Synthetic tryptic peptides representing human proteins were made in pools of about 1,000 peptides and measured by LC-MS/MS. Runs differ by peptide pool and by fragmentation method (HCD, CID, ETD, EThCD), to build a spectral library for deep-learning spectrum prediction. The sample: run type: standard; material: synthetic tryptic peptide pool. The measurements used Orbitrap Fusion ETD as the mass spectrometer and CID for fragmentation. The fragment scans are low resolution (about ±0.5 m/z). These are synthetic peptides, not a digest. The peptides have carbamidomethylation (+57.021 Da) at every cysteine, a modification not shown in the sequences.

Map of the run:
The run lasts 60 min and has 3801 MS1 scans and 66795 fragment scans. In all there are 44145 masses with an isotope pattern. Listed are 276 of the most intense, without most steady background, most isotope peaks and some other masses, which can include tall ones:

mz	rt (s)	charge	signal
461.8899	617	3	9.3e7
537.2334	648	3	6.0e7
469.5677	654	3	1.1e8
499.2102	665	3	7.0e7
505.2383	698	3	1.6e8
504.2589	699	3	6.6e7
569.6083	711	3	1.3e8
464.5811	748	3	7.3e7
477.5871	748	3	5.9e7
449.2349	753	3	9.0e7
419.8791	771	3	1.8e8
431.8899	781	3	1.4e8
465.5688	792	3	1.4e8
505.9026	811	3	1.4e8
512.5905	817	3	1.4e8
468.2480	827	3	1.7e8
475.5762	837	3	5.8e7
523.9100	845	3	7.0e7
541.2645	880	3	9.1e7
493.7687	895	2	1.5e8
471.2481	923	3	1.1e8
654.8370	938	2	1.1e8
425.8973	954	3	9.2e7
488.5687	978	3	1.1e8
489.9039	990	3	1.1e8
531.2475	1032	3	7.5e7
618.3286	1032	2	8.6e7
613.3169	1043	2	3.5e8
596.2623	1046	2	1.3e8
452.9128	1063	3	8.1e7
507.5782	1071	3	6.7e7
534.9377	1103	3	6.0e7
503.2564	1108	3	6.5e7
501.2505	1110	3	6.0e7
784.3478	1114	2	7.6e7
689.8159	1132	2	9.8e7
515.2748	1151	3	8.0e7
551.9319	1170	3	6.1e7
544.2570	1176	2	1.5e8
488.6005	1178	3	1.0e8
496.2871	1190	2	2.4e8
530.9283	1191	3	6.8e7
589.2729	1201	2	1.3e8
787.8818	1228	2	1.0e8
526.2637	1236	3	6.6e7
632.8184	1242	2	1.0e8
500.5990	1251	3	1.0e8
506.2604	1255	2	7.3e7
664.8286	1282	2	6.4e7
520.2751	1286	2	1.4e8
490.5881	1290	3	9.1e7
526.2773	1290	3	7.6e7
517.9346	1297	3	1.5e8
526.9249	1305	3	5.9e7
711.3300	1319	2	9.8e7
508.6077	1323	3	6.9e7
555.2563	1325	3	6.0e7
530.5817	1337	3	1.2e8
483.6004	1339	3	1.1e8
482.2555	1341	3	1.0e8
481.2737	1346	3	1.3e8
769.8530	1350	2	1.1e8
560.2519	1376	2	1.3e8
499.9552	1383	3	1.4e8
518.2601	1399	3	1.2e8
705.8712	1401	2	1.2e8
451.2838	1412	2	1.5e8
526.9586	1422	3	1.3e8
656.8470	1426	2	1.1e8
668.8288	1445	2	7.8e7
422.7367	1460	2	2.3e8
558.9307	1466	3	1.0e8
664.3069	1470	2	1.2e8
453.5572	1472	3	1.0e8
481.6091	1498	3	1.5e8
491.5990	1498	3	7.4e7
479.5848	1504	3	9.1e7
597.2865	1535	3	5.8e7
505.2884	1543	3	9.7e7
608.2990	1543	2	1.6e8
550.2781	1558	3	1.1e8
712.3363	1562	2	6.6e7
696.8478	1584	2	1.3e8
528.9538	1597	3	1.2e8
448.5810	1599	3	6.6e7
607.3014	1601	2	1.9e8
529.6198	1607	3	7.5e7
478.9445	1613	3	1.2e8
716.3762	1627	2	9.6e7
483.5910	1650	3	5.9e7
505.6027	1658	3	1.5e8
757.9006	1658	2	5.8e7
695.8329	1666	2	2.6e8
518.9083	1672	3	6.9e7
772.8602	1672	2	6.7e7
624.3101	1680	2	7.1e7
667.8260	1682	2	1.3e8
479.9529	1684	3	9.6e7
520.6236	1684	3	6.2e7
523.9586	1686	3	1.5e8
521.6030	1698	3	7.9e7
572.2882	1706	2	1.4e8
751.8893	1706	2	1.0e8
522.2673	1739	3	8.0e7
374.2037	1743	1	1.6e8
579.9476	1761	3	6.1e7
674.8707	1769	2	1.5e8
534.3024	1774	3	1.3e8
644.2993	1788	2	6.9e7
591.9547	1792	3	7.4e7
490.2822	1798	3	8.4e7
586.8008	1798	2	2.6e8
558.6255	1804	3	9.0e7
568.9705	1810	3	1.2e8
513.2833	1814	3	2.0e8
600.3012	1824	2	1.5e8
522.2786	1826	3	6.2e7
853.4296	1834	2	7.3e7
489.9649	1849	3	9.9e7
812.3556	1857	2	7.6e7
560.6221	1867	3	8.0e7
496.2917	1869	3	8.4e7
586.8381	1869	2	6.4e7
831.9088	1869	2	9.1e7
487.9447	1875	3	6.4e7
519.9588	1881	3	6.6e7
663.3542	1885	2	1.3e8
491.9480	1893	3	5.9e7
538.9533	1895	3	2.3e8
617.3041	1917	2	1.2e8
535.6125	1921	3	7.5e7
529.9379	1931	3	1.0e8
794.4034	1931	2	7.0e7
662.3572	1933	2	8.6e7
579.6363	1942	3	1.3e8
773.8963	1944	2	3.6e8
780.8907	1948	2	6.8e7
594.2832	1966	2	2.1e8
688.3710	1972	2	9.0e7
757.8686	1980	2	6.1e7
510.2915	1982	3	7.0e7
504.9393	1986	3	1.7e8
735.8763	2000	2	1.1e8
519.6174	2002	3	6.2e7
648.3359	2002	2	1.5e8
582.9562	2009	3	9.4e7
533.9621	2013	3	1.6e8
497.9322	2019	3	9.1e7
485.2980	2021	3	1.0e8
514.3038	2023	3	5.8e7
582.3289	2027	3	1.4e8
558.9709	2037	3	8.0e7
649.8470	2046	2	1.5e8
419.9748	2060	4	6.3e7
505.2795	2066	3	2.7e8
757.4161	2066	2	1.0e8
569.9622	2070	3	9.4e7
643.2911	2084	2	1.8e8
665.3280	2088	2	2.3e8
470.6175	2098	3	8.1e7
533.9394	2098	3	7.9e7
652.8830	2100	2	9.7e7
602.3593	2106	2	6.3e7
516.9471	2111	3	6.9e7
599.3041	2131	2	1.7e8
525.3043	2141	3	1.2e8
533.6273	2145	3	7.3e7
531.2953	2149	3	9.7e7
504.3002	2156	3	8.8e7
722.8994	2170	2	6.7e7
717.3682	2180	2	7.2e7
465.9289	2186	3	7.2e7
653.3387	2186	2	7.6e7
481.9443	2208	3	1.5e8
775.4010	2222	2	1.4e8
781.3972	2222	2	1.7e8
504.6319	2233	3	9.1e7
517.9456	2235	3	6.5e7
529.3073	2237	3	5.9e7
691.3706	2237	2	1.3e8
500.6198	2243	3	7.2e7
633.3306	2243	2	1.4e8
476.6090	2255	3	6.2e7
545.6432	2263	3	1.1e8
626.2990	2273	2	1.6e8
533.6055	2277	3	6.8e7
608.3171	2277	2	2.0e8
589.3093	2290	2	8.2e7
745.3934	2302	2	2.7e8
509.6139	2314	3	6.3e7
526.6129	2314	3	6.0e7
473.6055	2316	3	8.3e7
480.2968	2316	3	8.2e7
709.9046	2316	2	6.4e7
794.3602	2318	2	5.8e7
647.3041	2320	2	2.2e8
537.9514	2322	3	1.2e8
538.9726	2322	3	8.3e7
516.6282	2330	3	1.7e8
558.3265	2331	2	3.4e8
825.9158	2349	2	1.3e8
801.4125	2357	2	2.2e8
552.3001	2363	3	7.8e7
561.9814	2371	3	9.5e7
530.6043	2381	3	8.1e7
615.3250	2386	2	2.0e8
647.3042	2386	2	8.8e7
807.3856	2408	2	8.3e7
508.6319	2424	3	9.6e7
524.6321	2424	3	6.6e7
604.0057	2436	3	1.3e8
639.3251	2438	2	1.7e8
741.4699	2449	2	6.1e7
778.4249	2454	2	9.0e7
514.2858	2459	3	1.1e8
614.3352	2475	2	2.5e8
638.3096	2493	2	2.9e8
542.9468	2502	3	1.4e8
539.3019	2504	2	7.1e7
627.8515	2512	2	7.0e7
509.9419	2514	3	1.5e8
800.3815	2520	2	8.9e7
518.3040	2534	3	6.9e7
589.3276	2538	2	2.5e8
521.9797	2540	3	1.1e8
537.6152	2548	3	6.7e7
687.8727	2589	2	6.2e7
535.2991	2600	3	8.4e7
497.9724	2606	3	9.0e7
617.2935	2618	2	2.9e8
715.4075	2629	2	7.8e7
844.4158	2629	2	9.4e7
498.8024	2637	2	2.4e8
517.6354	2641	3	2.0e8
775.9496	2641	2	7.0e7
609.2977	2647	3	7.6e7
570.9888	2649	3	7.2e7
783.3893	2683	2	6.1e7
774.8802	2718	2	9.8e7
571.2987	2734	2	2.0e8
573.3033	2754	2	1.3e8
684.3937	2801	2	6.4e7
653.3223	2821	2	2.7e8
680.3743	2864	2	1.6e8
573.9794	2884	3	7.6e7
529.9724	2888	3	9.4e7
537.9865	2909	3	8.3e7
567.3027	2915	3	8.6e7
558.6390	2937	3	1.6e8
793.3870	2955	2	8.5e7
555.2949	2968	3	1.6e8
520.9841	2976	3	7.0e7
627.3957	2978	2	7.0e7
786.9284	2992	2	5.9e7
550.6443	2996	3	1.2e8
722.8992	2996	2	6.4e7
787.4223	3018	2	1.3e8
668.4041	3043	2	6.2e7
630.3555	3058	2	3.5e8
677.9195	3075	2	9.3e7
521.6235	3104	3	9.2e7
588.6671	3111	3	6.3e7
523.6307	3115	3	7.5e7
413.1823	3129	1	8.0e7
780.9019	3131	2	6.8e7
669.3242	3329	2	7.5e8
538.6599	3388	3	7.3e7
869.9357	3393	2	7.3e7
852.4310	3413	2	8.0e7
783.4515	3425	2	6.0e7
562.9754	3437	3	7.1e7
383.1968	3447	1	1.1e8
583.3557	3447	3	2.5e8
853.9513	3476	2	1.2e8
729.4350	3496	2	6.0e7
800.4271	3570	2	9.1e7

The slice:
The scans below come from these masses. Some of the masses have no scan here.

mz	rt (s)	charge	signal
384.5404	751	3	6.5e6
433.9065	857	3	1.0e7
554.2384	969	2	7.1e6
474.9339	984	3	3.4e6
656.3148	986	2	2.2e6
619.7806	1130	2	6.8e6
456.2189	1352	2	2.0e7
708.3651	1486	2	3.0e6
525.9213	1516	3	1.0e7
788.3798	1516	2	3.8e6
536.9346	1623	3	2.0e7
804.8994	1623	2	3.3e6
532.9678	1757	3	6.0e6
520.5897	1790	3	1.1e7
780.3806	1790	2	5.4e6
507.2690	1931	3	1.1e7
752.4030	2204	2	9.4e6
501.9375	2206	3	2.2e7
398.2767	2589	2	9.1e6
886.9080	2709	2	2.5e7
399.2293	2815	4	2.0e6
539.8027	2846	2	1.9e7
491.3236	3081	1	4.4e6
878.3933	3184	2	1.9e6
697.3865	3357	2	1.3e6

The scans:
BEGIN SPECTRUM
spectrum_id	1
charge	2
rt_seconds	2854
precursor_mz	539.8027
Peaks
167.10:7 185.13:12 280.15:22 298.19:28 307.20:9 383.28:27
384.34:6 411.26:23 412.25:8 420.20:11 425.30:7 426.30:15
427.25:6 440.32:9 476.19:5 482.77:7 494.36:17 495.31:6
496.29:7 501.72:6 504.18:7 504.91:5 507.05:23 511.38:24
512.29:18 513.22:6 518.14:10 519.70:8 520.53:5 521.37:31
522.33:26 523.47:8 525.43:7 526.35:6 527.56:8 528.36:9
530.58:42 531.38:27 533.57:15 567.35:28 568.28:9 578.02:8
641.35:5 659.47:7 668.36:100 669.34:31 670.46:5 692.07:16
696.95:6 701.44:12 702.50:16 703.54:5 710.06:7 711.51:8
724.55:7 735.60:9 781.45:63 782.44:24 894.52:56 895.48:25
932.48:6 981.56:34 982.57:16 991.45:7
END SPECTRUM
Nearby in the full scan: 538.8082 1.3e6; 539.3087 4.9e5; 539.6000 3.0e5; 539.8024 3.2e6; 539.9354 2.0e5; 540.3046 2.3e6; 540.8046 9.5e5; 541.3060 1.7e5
Peak identities: 307.20 = y2 +CK | 420.20 = y3 +L | 567.35 = y4 +F | 668.36 = y5 +T | 781.45 = y6 +I | 894.52 = y7 +L | 981.56 = y8 +S | 185.13 = b2 +PS | 298.19 = b3 +L | 411.26 = b4 +I | 659.47 = b6 +TF | 932.48 = b8 +LC | 167.10 = b2-H2O | 280.15 = b3-H2O | 494.36 = b5-H2O | 641.35 = b6-H2O | 383.28 = a4 | 530.58 = precursor-H2O++ | 412.25 = b4 13C | 568.28 = y4 13C | 669.34 = y5 13C | 782.44 = y6 13C | 895.48 = y7 13C | 982.57 = y8 13C
Possible identities: {"PSLITFLCK": 0.99}

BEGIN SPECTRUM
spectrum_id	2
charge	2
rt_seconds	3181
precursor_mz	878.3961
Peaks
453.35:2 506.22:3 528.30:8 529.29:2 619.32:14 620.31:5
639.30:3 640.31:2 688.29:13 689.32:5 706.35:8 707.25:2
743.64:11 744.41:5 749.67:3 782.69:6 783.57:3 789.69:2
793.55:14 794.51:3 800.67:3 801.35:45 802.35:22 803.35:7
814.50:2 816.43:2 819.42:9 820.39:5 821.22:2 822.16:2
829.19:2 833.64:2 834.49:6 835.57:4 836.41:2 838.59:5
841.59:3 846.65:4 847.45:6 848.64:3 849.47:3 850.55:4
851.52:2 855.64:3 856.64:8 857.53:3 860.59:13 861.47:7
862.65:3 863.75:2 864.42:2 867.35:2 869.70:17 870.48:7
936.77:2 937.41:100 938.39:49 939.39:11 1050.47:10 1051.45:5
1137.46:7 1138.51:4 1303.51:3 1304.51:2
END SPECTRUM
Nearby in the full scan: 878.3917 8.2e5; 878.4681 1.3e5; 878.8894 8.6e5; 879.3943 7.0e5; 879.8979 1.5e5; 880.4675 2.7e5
Peak identities: 453.35 = y3 +DYR | 639.30 = y4 +W | 937.41 = y7 +PSN | 1050.47 = y8 +L | 1137.46 = y9 +S | 506.22 = b4 | 619.32 = b5 +L | 706.35 = b6 +S | 819.42 = b7 +L | 1303.51 = b11 | 688.29 = b6-H2O | 801.35 = b7-H2O | 869.70 = precursor-H2O++ | 620.31 = b5 13C | 707.25 = b6 13C | 820.39 = b7 13C | 938.39 = y7 13C | 1051.45 = y8 13C | 1138.51 = y9 13C | 1304.51 = b11 13C
Possible identities: {"[Gln->pyro-Glu]-QFSCLSLPSNWDYR": 0.99}

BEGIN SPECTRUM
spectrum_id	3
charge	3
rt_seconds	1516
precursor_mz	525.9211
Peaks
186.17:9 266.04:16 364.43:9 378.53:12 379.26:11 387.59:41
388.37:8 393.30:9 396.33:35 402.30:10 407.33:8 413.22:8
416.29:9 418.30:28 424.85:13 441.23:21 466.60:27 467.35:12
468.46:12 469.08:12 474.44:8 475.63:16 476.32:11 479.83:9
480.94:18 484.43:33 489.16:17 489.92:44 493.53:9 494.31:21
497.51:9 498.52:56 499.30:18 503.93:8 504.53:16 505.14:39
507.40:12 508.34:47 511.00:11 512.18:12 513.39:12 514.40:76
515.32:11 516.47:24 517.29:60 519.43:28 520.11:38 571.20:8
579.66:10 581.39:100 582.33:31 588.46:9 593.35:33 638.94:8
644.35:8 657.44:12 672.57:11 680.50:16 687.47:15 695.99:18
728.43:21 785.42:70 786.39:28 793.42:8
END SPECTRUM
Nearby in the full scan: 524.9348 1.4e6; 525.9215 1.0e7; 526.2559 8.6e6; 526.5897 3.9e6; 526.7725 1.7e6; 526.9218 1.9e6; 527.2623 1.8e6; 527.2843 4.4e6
Peak identities: 418.30 = y4 | 581.39 = y5 +Y | 728.43 = y6 +F | 785.42 = y7 +G | 393.30 = y7++ | 588.46 = y10++ +ENM[Oxidation] | 638.94 = y11++ +T | 695.99 = y12++ +N | 186.17 = b2 +GK | 644.35 = b6 | 396.33 = b7++ +M[Oxidation] | 424.85 = b8++ +G | 498.52 = b9++ +F | 512.18 = b5-H2O | 520.11 = precursor-H2O+++ | 582.33 = y5 13C | 786.39 = y7 13C
Possible identities: {"GKNTENM[Oxidation]GFYGTLK": 0.99}

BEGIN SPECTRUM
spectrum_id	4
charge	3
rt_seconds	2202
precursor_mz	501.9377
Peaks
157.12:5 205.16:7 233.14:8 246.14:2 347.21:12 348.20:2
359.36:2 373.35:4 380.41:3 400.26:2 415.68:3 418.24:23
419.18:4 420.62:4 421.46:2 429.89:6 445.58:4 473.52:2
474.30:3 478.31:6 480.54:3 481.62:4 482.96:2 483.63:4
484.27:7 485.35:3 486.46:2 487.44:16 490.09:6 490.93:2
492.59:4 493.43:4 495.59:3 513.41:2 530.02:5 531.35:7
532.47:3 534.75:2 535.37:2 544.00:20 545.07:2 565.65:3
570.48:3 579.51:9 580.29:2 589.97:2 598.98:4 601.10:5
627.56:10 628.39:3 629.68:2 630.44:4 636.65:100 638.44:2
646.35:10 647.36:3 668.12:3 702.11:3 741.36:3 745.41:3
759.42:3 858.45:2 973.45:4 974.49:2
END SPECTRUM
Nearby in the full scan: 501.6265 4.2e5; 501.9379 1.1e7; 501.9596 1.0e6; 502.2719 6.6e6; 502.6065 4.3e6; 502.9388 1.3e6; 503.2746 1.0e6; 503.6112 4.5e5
Peak identities: 246.14 = y2 +AR | 347.21 = y3 +T | 418.24 = y4 +A | 531.35 = y5 +L | 646.35 = y6 +D | 759.42 = y7 +L | 380.41 = y7++ | 636.65 = y12++ | 233.14 = b2 +TM | 745.41 = b7 | 373.35 = b7++ | 858.45 = b8 +L | 429.89 = b8++ | 973.45 = b9 +D | 487.44 = b9++ | 544.00 = b10++ +L | 579.51 = b11++ +A | 157.12 = y1-H2O | 627.56 = y12-H2O++ | 205.16 = a2 | 532.47 = y5 13C | 647.36 = y6 13C | 974.49 = b9 13C
Possible identities: {"TMADRVALDLATAR": 0.99}

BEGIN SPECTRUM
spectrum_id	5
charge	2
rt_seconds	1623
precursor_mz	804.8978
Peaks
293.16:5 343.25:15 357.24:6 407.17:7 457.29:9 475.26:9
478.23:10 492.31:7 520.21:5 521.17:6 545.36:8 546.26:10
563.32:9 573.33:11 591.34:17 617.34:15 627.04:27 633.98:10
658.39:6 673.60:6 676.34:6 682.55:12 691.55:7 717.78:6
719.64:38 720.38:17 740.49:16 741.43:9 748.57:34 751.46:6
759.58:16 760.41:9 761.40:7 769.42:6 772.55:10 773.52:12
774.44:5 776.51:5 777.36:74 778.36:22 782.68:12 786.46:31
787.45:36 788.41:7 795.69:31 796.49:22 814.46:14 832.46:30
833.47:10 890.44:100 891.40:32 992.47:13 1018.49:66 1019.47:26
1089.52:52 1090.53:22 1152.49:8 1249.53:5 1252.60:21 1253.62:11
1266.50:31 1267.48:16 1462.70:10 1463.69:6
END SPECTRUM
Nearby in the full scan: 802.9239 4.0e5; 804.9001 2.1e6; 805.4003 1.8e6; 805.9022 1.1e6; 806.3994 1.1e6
Peak identities: 343.25 = y3 +PVK | 457.29 = y4 +N | 617.34 = y5 +C | 777.36 = y6 +C | 890.44 = y7 +L | 1018.49 = y8 +K | 1089.52 = y9 +A | 545.36 = y9++ | 1252.60 = y10 +Y | 627.04 = y10++ | 691.55 = y11++ +E | 719.64 = y12++ +G | 748.57 = y13++ +G | 357.24 = b4 | 520.21 = b5 +Y | 591.34 = b6 +A | 832.46 = b8 +KL | 992.47 = b9 +C | 1152.49 = b10 +C | 1266.50 = b11 +N | 633.98 = b11++ | 1462.70 = b13 +PV | 573.33 = b6-H2O | 814.46 = b8-H2O | 1249.53 = b11-NH3 | 492.31 = a5 | 563.32 = a6 | 682.55 = b12++ or y11-H2O++ | 795.69 = precursor-H2O++ | 778.36 = y6 13C | 833.47 = b8 13C | 891.40 = y7 13C | 1019.47 = y8 13C | 1090.53 = y9 13C | 1253.62 = y10 13C | 1267.48 = b11 13C | 1463.69 = b13 13C
Possible identities: {"LGGEYAKLCCNPVK": 0.99}

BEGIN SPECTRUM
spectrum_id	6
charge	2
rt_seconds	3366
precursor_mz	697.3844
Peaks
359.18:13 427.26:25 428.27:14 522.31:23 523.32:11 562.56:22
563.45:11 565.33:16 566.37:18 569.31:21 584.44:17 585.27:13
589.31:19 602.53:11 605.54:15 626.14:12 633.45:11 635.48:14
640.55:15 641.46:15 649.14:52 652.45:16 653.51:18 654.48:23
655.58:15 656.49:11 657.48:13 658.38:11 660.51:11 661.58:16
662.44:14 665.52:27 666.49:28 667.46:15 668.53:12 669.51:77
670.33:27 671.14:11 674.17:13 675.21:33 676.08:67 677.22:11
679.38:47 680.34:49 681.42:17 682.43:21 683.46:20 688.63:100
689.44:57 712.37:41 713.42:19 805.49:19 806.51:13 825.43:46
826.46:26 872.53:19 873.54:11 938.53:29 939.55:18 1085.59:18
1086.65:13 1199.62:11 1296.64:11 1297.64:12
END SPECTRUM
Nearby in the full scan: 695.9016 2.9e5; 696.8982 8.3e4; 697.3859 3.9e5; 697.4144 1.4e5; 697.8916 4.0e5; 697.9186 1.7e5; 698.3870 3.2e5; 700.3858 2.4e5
Peak identities: 565.33 = y4 | 712.37 = y5 +F | 825.43 = y6 +L | 938.53 = y7 +L | 1085.59 = y8 +F | 1199.62 = y9 +N | 1296.64 = y10 +P | 649.14 = y10++ | 569.31 = b5 | 682.43 = b6 +L | 688.63 = precursor-H2O++ | 713.42 = y5 13C | 826.46 = y6 13C | 939.55 = y7 13C | 1086.65 = y8 13C
Possible identities: {"PPNFLLFNLYR": 0.99}

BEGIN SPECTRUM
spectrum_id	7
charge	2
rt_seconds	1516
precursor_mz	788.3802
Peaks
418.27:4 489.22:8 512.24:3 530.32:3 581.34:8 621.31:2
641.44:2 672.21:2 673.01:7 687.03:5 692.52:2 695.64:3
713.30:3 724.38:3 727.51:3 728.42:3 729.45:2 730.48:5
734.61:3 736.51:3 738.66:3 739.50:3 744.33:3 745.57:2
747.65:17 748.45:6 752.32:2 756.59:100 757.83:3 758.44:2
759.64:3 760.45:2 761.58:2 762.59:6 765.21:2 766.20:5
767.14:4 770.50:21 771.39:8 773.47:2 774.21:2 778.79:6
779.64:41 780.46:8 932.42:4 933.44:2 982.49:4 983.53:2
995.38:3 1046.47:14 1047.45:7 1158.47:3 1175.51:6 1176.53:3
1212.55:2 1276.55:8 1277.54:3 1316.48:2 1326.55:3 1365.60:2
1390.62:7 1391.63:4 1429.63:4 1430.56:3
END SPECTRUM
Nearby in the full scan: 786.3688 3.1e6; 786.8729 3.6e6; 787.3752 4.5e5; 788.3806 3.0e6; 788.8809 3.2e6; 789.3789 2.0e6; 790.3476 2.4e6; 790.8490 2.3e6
Same neutral mass as scan 3, in a different charge state and at about the same time. Shared peaks include that scan's y4, y5 and y6.
Peak identities: 418.27 = y4 | 581.34 = y5 +Y | 728.42 = y6 +F | 932.42 = y8 +M[Oxidation]G | 1046.47 = y9 +N | 1175.51 = y10 +E | 1276.55 = y11 +T | 1390.62 = y12 +N | 530.32 = b5 | 995.38 = b9 | 1316.48 = b12 +YGT | 1429.63 = b13 +L | 512.24 = b5-H2O | 774.21 = b7-NH3 | 779.64 = precursor-H2O++ | 729.45 = y6 13C | 933.44 = y8 13C | 1047.45 = y9 13C | 1176.53 = y10 13C | 1277.54 = y11 13C | 1391.63 = y12 13C | 1430.56 = b13 13C
Possible identities: {"GKNTENM[Oxidation]GFYGTLK": 0.99}

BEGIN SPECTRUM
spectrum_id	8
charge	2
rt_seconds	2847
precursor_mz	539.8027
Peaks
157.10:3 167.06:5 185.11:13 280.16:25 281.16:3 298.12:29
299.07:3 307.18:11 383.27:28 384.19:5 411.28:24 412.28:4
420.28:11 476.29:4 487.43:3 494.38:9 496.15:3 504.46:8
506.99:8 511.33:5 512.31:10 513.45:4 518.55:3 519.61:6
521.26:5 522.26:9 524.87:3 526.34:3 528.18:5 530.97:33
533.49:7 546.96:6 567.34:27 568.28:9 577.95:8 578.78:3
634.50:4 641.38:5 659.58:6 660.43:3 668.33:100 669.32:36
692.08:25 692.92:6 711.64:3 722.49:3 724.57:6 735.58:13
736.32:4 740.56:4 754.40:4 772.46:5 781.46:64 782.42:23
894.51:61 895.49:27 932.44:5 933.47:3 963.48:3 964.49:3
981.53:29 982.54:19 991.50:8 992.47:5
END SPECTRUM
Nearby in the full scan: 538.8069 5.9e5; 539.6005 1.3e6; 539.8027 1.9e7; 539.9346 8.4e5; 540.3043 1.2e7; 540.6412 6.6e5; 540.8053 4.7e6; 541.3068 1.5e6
Same precursor as scan 1 and at about the same time. Recurring here: that scan's b8, y2, y3, y4, y5, y6, y7 and y8.
Peak identities: 307.18 = y2 +CK | 420.28 = y3 +L | 567.34 = y4 +F | 668.33 = y5 +T | 781.46 = y6 +I | 894.51 = y7 +L | 981.53 = y8 +S | 185.11 = b2 +PS | 298.12 = b3 +L | 411.28 = b4 +I | 512.31 = b5 +T | 772.46 = b7 +FL | 932.44 = b8 +C | 963.48 = y8-H2O | 167.06 = b2-H2O | 280.16 = b3-H2O | 494.38 = b5-H2O | 641.38 = b6-H2O | 754.40 = b7-H2O | 157.10 = a2 | 383.27 = a4 | 530.97 = precursor-H2O++ | 412.28 = b4 13C | 513.45 = b5 13C | 568.28 = y4 13C | 669.32 = y5 13C | 782.42 = y6 13C | 895.49 = y7 13C | 933.47 = b8 13C | 982.54 = y8 13C
Possible identities: {"PSLITFLCK": 0.99}

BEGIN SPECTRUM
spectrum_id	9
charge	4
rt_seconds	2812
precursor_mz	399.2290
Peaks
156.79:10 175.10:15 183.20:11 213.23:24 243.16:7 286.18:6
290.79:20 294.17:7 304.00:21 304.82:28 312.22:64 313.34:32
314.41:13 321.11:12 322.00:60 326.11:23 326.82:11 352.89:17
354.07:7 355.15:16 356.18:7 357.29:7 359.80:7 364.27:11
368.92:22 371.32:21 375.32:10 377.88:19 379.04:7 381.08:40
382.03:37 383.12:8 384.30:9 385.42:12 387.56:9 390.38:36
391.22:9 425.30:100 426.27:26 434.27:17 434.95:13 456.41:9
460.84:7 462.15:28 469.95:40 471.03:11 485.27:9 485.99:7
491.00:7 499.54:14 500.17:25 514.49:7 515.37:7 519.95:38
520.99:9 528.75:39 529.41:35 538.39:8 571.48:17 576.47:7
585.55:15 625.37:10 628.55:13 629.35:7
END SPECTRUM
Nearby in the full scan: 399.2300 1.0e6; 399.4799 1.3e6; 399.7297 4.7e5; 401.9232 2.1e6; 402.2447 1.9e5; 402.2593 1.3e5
Peak identities: 175.10 = y1 +R | 312.22 = y2 +H | 425.30 = y3 +L | 538.39 = y4 +I | 625.37 = y5 +S | 377.88 = y6++ +E | 434.27 = y7++ +L | 469.95 = y8++ +A | 628.55 = y10++ +WM | 364.27 = b6++ | 485.27 = b8++ +LE | 528.75 = b9++ +S | 585.55 = b10++ +I | 294.17 = y2-H2O | 460.84 = y8-H2O++ | 519.95 = b9-H2O++ | 576.47 = b10-H2O++ | 183.20 = a2 | 426.27 = y3 13C
Possible identities: {"PIKWMALESILHR": 0.99}

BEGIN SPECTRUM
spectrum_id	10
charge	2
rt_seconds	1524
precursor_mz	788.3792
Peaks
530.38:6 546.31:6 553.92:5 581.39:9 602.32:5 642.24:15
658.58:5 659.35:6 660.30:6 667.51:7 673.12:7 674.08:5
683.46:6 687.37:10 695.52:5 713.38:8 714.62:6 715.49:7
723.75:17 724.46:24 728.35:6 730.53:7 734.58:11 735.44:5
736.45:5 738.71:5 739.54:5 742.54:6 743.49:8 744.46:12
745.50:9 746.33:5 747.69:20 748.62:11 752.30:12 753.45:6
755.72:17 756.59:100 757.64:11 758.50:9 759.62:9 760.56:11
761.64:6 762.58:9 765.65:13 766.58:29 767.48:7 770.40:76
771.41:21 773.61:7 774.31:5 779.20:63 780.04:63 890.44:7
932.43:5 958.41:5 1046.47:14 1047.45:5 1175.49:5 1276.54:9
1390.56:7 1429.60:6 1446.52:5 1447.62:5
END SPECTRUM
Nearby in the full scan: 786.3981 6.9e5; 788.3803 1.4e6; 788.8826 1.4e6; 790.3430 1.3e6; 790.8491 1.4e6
The same precursor as scan 7 and at about the same time. Shared peaks include scan 7's b13, y5, y6, y8, y9, y10, y11 and y12.
Peak identities: 581.39 = y5 | 728.35 = y6 +F | 932.43 = y8 +M[Oxidation]G | 1046.47 = y9 +N | 1175.49 = y10 +E | 1276.54 = y11 +T | 1390.56 = y12 +N | 530.38 = b5 | 1429.60 = b13 | 774.31 = b7-NH3 | 779.20 = precursor-H2O++ | 1047.45 = y9 13C
Possible identities: {"GKNTENM[Oxidation]GFYGTLK": 0.99}

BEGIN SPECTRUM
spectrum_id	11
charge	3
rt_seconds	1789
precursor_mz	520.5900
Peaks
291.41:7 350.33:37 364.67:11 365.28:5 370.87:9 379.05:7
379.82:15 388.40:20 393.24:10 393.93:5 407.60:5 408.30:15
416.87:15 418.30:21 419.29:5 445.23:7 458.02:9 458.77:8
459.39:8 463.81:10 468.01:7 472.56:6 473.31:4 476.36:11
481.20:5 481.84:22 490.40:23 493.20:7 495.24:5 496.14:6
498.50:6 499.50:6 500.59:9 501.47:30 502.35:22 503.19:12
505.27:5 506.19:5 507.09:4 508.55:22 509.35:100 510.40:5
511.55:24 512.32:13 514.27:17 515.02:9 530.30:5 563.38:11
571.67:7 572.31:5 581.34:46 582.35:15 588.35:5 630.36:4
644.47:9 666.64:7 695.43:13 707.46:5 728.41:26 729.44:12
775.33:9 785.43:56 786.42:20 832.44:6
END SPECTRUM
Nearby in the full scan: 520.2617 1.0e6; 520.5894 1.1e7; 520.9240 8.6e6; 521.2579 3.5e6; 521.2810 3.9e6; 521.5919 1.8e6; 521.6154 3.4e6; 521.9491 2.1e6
Compared with scan 3, the neutral mass is about 15.99 Da lighter. Recurring here: scan 3's b6, y4, y5, y6, y7 and y7++. Shifted by that mass, divided by the ion's charge: scan 3's b7++ to 388.40, b8++ to 416.87, b9++ to 490.40.
Peak identities: 418.30 = y4 | 581.34 = y5 +Y | 728.41 = y6 +F | 364.67 = y6++ | 785.43 = y7 +G | 393.24 = y7++ | 530.30 = b5 | 644.47 = b6 +N | 775.33 = b7 +M | 388.40 = b7++ | 832.44 = b8 +G | 416.87 = b8++ | 490.40 = b9++ +F | 707.46 = b13++ | 419.29 = y4 13C | 582.35 = y5 13C | 729.44 = y6 13C | 786.42 = y7 13C
Possible identities: {"GKNTENMGFYGTLK": 0.99}

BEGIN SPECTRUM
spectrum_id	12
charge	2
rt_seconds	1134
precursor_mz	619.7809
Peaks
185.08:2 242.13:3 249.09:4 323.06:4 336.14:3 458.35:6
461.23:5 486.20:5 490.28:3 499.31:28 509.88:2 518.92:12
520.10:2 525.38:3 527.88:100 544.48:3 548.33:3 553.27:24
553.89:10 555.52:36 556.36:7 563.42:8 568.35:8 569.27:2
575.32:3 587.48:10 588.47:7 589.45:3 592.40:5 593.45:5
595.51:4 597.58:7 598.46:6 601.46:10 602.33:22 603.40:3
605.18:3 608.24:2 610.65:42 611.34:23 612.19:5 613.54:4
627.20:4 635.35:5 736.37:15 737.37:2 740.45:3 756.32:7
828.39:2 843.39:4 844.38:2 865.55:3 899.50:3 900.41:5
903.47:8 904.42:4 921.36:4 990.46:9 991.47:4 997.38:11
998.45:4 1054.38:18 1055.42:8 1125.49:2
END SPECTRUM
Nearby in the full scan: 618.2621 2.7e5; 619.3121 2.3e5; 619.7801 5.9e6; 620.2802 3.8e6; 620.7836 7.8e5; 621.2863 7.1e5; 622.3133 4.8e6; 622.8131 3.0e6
Peak identities: 249.09 = y2 +DD | 336.14 = y3 +S | 627.20 = y5 +KY | 756.32 = y6 +E | 843.39 = y7 +S | 900.41 = y8 +G | 997.38 = y9 +P | 1054.38 = y10 +G | 527.88 = y10++ | 1125.49 = y11 +A | 563.42 = y11++ | 185.08 = b2 +LA | 242.13 = b3 +G | 740.45 = b8 | 903.47 = b9 +Y | 990.46 = b10 +S | 553.27 = b11++ +D | 518.92 = y10-H2O++ | 499.31 = y4 or y9++ | 610.65 = precursor-H2O++ | 844.38 = y7 13C | 904.42 = b9 13C | 991.47 = b10 13C | 998.45 = y9 13C | 1055.42 = y10 13C
Possible identities: {"LAGPGSEKYSDD": 0.99}

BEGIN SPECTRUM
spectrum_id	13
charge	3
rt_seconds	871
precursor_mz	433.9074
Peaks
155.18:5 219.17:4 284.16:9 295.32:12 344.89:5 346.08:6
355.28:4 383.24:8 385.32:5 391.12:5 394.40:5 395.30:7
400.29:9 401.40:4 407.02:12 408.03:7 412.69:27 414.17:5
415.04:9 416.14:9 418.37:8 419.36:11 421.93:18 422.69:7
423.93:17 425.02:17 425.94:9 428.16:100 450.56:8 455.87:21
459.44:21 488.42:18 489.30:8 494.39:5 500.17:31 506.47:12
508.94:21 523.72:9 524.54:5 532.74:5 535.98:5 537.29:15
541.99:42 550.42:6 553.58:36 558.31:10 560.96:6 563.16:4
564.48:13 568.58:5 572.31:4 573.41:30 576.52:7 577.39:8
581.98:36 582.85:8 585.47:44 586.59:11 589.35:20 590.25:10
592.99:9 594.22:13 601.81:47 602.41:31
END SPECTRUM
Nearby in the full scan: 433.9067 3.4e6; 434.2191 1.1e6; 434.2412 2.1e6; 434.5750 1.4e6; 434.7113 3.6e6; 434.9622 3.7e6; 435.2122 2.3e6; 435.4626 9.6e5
Peak identities: 488.42 = y4 | 589.35 = y5 +T | 295.32 = y5++ | 344.89 = y6++ +V | 395.30 = y7++ +T | 423.93 = y8++ +G | 459.44 = y9++ +A | 508.94 = y10++ +V | 573.41 = y11++ +E | 601.81 = y12++ +G | 155.18 = b2 +PG | 284.16 = b3 +E | 383.24 = b4 +V | 407.02 = b9++ | 428.16 = precursor-H2O+++ | 489.30 = y4 13C
Possible identities: {"PGEVAGTVTGQKR": 0.99}

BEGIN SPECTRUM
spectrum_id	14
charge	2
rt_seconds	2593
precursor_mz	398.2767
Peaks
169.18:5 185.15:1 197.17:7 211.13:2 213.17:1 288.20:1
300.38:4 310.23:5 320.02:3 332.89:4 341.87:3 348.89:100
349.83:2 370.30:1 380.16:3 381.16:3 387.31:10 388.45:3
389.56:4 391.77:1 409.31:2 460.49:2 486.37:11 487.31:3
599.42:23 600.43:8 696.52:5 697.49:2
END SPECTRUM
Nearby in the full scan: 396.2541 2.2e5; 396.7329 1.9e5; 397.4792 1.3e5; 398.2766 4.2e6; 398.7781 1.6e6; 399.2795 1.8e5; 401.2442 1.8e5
Peak identities: 288.20 = y2 +RL | 387.31 = y3 +V | 486.37 = y4 +V | 599.42 = y5 +L | 300.38 = y5++ | 696.52 = y6 +P | 348.89 = y6++ | 197.17 = b2 +VP | 310.23 = b3 +L | 409.31 = b4 +V | 370.30 = y3-NH3 | 169.18 = a2 | 388.45 = y3 13C | 487.31 = y4 13C | 600.43 = y5 13C | 697.49 = y6 13C
Possible identities: {"VPLVVRL": 0.99}

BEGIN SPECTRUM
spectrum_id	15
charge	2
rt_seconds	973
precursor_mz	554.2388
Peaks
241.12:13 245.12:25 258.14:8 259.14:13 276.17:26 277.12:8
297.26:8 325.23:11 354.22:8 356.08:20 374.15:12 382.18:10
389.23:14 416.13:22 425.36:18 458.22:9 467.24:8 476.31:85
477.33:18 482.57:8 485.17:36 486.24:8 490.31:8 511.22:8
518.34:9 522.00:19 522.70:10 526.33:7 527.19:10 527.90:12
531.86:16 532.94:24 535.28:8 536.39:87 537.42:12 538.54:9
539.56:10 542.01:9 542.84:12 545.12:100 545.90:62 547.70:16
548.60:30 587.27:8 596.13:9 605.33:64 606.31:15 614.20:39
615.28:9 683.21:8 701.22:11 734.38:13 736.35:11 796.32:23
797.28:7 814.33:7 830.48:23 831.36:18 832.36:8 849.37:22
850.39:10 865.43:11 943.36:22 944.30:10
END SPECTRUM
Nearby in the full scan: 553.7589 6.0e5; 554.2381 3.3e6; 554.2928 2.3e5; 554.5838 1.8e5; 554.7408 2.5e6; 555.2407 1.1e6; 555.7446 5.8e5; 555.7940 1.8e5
Peak identities: 276.17 = y2 +EK | 389.23 = y3 +L | 476.31 = y4 +S | 605.33 = y5 +E | 734.38 = y6 +E | 849.37 = y7 +D | 425.36 = y7++ | 259.14 = b2 +EE | 374.15 = b3 +D | 258.14 = y2-H2O | 587.27 = y5-H2O | 241.12 = b2-H2O | 356.08 = b3-H2O | 485.17 = b4-H2O | 614.20 = b5-H2O | 701.22 = b6-H2O | 814.33 = b7-H2O | 943.36 = b8-H2O | 545.12 = precursor-H2O++ | 477.33 = y4 13C | 486.24 = b4-H2O 13C | 606.31 = y5 13C | 615.28 = b5-H2O 13C | 850.39 = y7 13C | 944.30 = b8-H2O 13C
Possible identities: {"EEDEESLEK": 0.99}

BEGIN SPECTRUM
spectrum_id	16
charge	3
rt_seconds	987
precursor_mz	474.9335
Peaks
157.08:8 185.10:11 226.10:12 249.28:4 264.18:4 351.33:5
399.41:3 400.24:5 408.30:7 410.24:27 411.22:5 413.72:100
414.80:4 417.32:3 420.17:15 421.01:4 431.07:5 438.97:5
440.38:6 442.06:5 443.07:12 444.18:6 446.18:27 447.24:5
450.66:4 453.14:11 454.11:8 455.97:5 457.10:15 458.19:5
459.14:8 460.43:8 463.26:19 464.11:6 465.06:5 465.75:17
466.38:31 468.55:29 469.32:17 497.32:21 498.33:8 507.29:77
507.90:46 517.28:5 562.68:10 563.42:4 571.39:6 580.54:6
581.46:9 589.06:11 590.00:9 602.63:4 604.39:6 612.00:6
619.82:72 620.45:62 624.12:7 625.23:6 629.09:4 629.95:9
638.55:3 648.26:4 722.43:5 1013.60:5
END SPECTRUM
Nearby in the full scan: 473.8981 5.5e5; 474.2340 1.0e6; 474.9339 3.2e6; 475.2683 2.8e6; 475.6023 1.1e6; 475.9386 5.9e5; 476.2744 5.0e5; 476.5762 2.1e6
Peak identities: 400.24 = y3 +PRK | 497.32 = y4 +P | 249.28 = y4++ | 722.43 = y6 +PQ | 459.14 = y8++ +PP | 1013.60 = y9 +P | 571.39 = y10++ +Q | 619.82 = y11++ +P | 413.72 = y11+++ | 446.18 = y12+++ +P | 185.10 = b2 +SP | 604.39 = b6 | 351.33 = b7++ +P | 264.18 = b3-H2O | 629.95 = b12-H2O++ | 157.08 = a2 | 410.24 = b4 or y7++ | 507.29 = b5 or y9++ | 498.33 = y4 13C
Possible identities: {"SPPQPPPPQPPRK": 0.99}

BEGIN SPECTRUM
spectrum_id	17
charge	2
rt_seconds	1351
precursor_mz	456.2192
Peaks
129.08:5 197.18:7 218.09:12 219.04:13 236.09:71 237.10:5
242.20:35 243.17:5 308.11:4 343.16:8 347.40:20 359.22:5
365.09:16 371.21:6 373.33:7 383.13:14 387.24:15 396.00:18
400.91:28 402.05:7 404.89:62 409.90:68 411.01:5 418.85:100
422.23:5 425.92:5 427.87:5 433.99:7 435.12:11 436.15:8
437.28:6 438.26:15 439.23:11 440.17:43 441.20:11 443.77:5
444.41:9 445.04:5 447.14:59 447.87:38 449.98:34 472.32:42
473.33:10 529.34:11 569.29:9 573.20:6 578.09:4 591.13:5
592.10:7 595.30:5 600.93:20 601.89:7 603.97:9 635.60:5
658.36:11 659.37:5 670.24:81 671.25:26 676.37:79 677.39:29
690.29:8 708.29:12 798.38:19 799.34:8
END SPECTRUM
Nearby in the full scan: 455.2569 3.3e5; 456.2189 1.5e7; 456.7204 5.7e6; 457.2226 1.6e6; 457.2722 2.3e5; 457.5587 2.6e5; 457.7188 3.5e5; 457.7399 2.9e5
Peak identities: 236.09 = y2 +CG | 383.13 = y3 +F | 440.17 = y4 +G | 569.29 = y5 +E | 670.24 = y6 +T | 798.38 = y7 +K | 242.20 = b2 +LK | 343.16 = b3 +T | 472.32 = b4 +E | 529.34 = b5 +G | 676.37 = b6 +F | 418.85 = b7++ +C | 218.09 = y2-H2O | 219.04 = y2-NH3 | 365.09 = y3-H2O | 422.23 = y4-H2O | 658.36 = b6-H2O | 447.14 = precursor-H2O++ | 441.20 = y4 13C | 473.33 = b4 13C | 671.25 = y6 13C | 677.39 = b6 13C | 799.34 = y7 13C
Possible identities: {"LKTEGFCG": 0.99}

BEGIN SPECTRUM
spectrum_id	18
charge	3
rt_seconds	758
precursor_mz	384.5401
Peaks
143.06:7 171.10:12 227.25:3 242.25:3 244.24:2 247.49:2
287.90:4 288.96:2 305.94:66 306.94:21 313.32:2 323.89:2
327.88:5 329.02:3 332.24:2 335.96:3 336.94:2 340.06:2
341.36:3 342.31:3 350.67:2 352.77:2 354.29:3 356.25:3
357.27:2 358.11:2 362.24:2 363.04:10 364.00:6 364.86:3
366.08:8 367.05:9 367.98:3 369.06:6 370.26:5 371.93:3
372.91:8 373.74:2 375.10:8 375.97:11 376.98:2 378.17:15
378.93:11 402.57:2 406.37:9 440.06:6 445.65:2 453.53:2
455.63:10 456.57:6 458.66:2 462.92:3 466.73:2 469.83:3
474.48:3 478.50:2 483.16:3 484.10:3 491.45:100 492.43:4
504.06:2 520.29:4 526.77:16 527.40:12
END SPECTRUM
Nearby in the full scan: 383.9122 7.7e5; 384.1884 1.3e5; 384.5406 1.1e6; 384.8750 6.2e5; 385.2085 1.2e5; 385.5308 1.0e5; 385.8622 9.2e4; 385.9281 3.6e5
Peak identities: none made
Possible identities: not identified

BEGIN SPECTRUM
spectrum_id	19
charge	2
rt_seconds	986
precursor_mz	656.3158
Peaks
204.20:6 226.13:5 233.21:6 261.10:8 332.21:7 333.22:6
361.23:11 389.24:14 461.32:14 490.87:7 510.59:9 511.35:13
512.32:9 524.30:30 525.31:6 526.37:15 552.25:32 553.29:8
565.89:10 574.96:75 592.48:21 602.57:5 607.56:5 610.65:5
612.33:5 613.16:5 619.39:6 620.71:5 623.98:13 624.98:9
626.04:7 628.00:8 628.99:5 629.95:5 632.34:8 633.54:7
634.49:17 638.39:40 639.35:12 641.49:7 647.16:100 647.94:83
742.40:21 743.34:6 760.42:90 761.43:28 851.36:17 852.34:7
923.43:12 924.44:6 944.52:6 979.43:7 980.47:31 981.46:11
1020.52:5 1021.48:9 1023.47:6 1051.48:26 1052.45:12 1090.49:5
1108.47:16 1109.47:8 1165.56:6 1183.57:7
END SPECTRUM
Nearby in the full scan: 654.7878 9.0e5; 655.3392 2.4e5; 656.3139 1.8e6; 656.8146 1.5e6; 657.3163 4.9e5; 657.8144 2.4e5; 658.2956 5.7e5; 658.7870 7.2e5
Peak identities: 204.20 = y2 +GK | 552.25 = y6 | 923.43 = y10 | 1051.48 = y11 +K | 526.37 = y11++ | 261.10 = b2 +[Acetyl]-M[Oxidation]A | 389.24 = b3 +K | 632.34 = b6 +AGD | 760.42 = b7 +K | 1021.48 = b10 +SSS | 511.35 = b10++ | 1108.47 = b11 +S | 1165.56 = b12 +G | 742.40 = b7-H2O | 1090.49 = b11-H2O | 233.21 = a2 | 361.23 = a3 or y4-NH3 | 647.16 = precursor-H2O++ | 553.29 = y6 13C | 761.43 = b7 13C | 924.44 = y10 13C | 1052.45 = y11 13C | 1109.47 = b11 13C
Possible identities: {"[Acetyl]-M[Oxidation]AKAGDKSSSSGK": 0.70, "none of these": 0.30}

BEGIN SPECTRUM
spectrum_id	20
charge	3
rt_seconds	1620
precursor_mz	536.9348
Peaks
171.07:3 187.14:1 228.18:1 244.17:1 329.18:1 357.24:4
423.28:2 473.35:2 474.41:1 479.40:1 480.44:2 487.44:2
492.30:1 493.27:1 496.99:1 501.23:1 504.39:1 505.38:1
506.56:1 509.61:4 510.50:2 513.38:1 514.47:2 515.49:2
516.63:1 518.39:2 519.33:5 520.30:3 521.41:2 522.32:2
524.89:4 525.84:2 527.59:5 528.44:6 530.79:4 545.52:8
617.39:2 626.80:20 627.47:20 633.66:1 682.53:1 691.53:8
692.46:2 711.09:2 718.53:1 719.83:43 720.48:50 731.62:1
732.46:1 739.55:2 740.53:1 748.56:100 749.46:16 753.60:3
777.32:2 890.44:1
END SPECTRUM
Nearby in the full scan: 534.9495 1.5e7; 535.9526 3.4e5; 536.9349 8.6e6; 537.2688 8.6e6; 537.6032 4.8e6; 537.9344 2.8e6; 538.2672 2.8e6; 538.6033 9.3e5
Same neutral mass as scan 5, in a different charge state and at about the same time. Shared peaks include that scan's b4, y9++, y10++, y11++, y12++ and y13++.
Peak identities: 545.52 = y9++ | 626.80 = y10++ +Y | 691.53 = y11++ +E | 719.83 = y12++ +G | 480.44 = y12+++ | 748.56 = y13++ +G | 171.07 = b2 +LG | 357.24 = b4 +GE
Possible identities: {"LGGEYAKLCCNPVK": 0.99}

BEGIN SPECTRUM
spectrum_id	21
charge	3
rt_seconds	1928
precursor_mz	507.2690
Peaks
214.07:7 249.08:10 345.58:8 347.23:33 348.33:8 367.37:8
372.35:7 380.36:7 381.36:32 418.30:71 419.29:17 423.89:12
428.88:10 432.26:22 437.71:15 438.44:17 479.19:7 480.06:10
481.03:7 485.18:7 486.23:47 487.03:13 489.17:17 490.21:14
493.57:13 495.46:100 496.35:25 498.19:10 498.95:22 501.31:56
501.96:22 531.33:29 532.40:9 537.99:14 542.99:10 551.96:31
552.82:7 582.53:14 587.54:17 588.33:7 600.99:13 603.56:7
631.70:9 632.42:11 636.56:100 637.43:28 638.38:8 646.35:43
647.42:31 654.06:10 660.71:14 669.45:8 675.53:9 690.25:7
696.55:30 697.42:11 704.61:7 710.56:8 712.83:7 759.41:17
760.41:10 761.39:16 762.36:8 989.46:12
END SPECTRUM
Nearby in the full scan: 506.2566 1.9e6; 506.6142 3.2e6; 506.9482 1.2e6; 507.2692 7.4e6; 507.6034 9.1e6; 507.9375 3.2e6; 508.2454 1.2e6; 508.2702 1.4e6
Compared with scan 4, this peptide measures about 15.99 Da heavier. Recurring here: that scan's y3, y4, y5, y6, y7, y7++ and y12++. Moved by the same mass, divided by the ion's charge: scan 4's b2 to 249.08, b7 to 761.39, b7++ to 381.36, b8++ to 437.71, b9 to 989.46.
Peak identities: 347.23 = y3 +TAR | 418.30 = y4 +A | 531.33 = y5 +L | 646.35 = y6 +D | 759.41 = y7 +L | 380.36 = y7++ | 600.99 = y11++ | 636.56 = y12++ +A | 249.08 = b2 +TM[Oxidation] | 690.25 = b6 | 761.39 = b7 +A | 381.36 = b7++ | 437.71 = b8++ +L | 989.46 = b9 +D | 495.46 = b9++ | 551.96 = b10++ +L | 587.54 = b11++ +A | 428.88 = b8-H2O++ | 486.23 = b9-H2O++ | 542.99 = b10-H2O++ | 501.31 = precursor-H2O+++ | 419.29 = y4 13C | 532.40 = y5 13C | 760.41 = y7 13C | 762.36 = b7 13C
Possible identities: {"TM[Oxidation]ADRVALDLATAR": 0.99}

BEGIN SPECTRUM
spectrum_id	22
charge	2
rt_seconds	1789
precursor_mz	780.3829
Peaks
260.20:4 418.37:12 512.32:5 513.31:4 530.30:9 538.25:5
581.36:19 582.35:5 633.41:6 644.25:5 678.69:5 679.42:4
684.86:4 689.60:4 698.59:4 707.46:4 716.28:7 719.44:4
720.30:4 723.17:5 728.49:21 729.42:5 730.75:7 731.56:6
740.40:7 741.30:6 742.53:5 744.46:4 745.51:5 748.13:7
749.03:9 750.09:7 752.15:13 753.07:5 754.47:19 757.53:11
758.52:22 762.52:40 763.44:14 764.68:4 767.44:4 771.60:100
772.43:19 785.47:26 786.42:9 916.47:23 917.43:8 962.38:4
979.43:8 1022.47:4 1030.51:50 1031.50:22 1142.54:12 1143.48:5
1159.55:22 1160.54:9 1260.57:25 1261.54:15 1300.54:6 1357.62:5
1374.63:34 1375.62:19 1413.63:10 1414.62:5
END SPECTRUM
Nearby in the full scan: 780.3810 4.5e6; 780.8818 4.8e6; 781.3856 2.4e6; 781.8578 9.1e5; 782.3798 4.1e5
Same neutral mass as scan 11, in a different charge state and at about the same time. Recurring here: scan 11's b5, b6, y4, y5, y6 and y7.
Peak identities: 260.20 = y2 +LK | 418.37 = y4 +GT | 581.36 = y5 +Y | 728.49 = y6 +F | 785.47 = y7 +G | 916.47 = y8 +M | 1030.51 = y9 +N | 1159.55 = y10 +E | 1260.57 = y11 +T | 1374.63 = y12 +N | 752.15 = y13++ +K | 530.30 = b5 | 644.25 = b6 +N | 979.43 = b9 +MGF | 1142.54 = b10 +Y | 1300.54 = b12 +GT | 1413.63 = b13 +L | 767.44 = y7-H2O | 1357.62 = y12-NH3 | 512.32 = b5-H2O | 962.38 = b9-NH3 | 771.60 = precursor-H2O++ | 582.35 = y5 13C | 729.42 = y6 13C | 786.42 = y7 13C | 917.43 = y8 13C | 1031.50 = y9 13C | 1143.48 = b10 13C | 1160.54 = y10 13C | 1261.54 = y11 13C | 1375.62 = y12 13C | 1414.62 = b13 13C
Possible identities: {"GKNTENMGFYGTLK": 0.99}

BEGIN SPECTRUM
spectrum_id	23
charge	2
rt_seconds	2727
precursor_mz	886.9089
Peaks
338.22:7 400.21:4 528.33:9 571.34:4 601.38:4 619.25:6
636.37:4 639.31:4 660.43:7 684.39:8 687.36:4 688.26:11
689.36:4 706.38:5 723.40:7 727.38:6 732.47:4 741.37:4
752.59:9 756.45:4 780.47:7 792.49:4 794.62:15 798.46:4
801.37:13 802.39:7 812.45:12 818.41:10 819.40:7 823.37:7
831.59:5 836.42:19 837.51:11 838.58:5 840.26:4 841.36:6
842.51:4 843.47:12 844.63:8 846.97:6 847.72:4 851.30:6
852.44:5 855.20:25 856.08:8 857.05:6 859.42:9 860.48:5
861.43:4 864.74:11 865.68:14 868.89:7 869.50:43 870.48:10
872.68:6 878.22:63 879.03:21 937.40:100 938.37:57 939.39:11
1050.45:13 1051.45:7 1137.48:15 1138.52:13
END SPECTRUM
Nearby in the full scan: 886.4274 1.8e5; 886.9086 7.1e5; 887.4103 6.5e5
Relative to scan 2, this peptide measures about 17.03 Da heavier. The peaks in common include that scan's y4, y7, y8 and y9. Moved by the same mass: that scan's b5 to 636.37, b6 to 723.40, b7 to 836.42.
Peak identities: 338.22 = y2 +YR | 639.31 = y4 +WD | 840.26 = y6 +SN | 937.40 = y7 +P | 1050.45 = y8 +L | 1137.48 = y9 +S | 636.37 = b5 | 723.40 = b6 +S | 836.42 = b7 +L | 619.25 = b5-NH3 | 818.41 = b7-H2O | 878.22 = precursor-H2O++ | 837.51 = b7 13C | 938.37 = y7 13C | 1051.45 = y8 13C | 1138.52 = y9 13C
Possible identities: {"QFSCLSLPSNWDYR": 0.99}

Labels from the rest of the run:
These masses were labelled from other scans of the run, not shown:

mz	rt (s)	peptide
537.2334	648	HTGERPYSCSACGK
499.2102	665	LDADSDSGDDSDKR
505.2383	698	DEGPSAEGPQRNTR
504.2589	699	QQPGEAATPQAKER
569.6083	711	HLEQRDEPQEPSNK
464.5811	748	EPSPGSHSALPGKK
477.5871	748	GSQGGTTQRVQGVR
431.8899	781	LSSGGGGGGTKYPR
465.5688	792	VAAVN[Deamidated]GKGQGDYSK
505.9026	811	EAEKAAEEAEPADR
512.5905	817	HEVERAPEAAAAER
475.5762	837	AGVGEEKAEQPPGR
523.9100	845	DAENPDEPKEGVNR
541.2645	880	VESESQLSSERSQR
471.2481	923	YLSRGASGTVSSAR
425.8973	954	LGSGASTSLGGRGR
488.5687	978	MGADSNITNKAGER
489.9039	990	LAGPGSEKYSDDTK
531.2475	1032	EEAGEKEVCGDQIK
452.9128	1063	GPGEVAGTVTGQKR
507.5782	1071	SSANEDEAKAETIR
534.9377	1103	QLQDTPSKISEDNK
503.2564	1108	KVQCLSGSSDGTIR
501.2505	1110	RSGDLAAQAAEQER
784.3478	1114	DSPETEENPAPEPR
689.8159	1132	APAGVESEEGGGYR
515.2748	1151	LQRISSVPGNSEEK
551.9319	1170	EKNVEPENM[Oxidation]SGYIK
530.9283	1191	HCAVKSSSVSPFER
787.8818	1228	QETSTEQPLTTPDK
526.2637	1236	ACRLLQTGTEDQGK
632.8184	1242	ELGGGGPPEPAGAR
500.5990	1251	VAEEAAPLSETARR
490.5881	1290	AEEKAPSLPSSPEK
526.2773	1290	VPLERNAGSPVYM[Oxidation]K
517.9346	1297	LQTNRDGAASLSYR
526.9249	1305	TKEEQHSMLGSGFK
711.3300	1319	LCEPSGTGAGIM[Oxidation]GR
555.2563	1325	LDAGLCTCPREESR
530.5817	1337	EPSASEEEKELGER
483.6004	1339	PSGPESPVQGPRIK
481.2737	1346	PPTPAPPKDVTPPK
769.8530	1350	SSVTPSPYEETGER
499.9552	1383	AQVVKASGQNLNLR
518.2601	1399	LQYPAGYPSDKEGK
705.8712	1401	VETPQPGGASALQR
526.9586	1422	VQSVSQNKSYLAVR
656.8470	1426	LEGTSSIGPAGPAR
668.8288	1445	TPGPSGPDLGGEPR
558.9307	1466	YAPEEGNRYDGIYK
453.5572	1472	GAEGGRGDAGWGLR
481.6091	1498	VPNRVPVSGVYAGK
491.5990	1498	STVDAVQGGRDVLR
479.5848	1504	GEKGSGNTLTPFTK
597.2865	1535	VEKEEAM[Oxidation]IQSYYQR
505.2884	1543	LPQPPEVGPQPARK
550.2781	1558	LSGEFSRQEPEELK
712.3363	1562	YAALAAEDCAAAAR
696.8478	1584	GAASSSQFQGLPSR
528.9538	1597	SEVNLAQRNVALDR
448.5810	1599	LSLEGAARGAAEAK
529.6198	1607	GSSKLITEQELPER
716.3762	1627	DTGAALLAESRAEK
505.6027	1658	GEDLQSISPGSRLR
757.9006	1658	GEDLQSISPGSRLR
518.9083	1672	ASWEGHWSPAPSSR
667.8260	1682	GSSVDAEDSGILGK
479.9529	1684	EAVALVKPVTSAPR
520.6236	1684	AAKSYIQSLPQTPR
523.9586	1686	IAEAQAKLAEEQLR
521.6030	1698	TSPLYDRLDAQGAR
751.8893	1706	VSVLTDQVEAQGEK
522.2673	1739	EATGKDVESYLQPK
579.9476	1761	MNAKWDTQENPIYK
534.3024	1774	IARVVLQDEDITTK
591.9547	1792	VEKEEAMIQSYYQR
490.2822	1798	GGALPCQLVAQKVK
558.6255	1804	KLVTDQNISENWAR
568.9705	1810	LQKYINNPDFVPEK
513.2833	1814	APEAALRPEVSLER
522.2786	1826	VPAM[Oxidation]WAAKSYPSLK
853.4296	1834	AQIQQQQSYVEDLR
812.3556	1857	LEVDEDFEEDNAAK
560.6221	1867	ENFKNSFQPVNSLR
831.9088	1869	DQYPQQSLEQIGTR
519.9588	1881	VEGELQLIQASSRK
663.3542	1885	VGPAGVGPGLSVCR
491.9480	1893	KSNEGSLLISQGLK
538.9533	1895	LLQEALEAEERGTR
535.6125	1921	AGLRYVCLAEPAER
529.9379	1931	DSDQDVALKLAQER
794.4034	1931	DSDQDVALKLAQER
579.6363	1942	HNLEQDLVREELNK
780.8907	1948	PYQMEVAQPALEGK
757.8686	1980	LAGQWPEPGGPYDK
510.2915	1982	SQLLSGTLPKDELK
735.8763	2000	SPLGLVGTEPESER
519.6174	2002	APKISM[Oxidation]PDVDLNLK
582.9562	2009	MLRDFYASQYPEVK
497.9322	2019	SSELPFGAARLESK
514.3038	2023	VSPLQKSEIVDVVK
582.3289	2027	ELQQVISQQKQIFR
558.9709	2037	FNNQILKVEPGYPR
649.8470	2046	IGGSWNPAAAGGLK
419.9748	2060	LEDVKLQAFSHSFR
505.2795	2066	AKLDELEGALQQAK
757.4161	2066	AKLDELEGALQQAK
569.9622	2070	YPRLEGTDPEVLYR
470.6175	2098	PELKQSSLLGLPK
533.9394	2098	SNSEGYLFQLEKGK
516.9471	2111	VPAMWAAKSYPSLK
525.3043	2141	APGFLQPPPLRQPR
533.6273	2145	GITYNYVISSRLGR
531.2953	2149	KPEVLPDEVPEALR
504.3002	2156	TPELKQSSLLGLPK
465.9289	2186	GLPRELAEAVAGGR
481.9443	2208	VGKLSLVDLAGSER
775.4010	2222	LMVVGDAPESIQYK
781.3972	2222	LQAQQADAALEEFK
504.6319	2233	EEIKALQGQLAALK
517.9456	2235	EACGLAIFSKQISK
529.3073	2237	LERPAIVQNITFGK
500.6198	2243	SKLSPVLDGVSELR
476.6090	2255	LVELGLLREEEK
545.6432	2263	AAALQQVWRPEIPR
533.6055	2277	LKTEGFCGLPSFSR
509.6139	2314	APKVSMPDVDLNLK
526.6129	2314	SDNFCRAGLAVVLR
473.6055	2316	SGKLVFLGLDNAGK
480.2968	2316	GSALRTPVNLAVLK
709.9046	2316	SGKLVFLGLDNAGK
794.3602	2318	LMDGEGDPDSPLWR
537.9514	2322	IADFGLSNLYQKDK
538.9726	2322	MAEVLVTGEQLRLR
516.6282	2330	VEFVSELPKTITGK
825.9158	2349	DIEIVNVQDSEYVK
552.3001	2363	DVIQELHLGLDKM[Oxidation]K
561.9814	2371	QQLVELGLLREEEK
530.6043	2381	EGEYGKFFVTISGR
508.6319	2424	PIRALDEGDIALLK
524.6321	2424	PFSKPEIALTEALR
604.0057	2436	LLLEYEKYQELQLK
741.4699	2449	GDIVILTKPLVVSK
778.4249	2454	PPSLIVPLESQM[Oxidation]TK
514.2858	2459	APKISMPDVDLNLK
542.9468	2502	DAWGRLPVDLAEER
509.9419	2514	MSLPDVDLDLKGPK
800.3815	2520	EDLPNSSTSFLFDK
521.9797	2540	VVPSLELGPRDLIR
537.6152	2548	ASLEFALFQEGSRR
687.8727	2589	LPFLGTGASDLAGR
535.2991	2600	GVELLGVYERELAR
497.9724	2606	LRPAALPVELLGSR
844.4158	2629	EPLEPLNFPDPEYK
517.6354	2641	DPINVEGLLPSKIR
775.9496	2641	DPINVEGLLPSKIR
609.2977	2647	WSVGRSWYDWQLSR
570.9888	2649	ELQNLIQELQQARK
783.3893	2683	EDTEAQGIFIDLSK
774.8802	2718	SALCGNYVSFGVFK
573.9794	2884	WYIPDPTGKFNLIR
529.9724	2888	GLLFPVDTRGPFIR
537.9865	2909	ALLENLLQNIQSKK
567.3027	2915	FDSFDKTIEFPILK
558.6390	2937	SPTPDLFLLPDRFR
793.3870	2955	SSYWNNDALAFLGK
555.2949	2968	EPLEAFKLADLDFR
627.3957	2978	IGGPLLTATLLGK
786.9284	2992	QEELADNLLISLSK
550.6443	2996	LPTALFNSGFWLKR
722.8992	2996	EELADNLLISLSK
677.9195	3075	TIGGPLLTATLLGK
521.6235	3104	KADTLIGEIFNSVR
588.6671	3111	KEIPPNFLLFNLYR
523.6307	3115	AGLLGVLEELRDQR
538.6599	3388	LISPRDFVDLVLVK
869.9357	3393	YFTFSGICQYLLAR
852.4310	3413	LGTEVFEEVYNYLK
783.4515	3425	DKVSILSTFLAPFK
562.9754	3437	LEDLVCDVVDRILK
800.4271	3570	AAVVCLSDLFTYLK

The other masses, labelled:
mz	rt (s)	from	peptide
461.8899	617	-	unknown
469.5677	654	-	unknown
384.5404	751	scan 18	unknown
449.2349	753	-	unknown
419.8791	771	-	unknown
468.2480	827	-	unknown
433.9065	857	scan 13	PGEVAGTVTGQKR
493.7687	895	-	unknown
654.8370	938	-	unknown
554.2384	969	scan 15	EEDEESLEK
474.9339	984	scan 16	SPPQPPPPQPPRK
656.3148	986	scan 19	[Acetyl]-M[Oxidation]AKAGDKSSSSGK (uncertain)
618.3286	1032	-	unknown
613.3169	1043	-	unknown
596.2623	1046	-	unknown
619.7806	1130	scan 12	LAGPGSEKYSDD
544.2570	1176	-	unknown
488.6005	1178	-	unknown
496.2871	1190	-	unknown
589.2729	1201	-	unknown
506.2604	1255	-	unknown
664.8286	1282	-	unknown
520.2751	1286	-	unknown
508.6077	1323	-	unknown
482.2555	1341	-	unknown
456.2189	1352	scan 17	LKTEGFCG
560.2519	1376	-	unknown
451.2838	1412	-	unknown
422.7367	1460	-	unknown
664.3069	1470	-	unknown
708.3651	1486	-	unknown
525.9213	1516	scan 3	GKNTENM[Oxidation]GFYGTLK
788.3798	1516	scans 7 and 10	GKNTENM[Oxidation]GFYGTLK
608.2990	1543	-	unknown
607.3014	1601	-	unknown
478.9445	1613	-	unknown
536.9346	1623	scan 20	LGGEYAKLCCNPVK
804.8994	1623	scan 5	LGGEYAKLCCNPVK
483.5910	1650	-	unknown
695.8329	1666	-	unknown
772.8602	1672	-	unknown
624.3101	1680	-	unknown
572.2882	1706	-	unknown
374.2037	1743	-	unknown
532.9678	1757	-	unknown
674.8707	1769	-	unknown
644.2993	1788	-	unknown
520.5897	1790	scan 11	GKNTENMGFYGTLK
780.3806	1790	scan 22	GKNTENMGFYGTLK
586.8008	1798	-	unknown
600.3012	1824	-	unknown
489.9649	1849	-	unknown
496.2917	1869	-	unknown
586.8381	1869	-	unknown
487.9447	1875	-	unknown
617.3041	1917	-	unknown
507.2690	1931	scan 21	TM[Oxidation]ADRVALDLATAR
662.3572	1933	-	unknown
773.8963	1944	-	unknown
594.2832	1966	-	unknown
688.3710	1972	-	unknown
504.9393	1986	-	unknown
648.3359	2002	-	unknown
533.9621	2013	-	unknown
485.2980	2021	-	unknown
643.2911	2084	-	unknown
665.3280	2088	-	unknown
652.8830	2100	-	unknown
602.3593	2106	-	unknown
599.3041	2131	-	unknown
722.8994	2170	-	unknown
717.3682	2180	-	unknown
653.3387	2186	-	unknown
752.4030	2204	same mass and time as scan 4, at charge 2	TMADRVALDLATAR
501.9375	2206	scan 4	TMADRVALDLATAR
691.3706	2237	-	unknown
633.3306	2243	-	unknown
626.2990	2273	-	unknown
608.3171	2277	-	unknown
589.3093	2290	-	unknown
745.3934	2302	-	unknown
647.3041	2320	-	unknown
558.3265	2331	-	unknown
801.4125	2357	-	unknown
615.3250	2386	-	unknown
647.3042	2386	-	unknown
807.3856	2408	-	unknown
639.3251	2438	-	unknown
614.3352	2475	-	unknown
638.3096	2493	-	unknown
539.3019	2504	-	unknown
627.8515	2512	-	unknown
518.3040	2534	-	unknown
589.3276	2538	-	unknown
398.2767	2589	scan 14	VPLVVRL
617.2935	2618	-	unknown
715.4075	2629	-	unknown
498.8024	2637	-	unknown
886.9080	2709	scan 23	QFSCLSLPSNWDYR
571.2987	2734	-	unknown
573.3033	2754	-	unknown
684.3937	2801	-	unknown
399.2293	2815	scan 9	PIKWMALESILHR
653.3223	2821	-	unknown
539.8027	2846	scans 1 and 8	PSLITFLCK
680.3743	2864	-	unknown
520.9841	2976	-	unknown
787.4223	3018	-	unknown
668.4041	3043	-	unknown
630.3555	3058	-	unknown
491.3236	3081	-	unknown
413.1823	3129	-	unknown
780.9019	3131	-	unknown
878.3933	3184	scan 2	[Gln->pyro-Glu]-QFSCLSLPSNWDYR
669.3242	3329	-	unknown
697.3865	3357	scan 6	PPNFLLFNLYR
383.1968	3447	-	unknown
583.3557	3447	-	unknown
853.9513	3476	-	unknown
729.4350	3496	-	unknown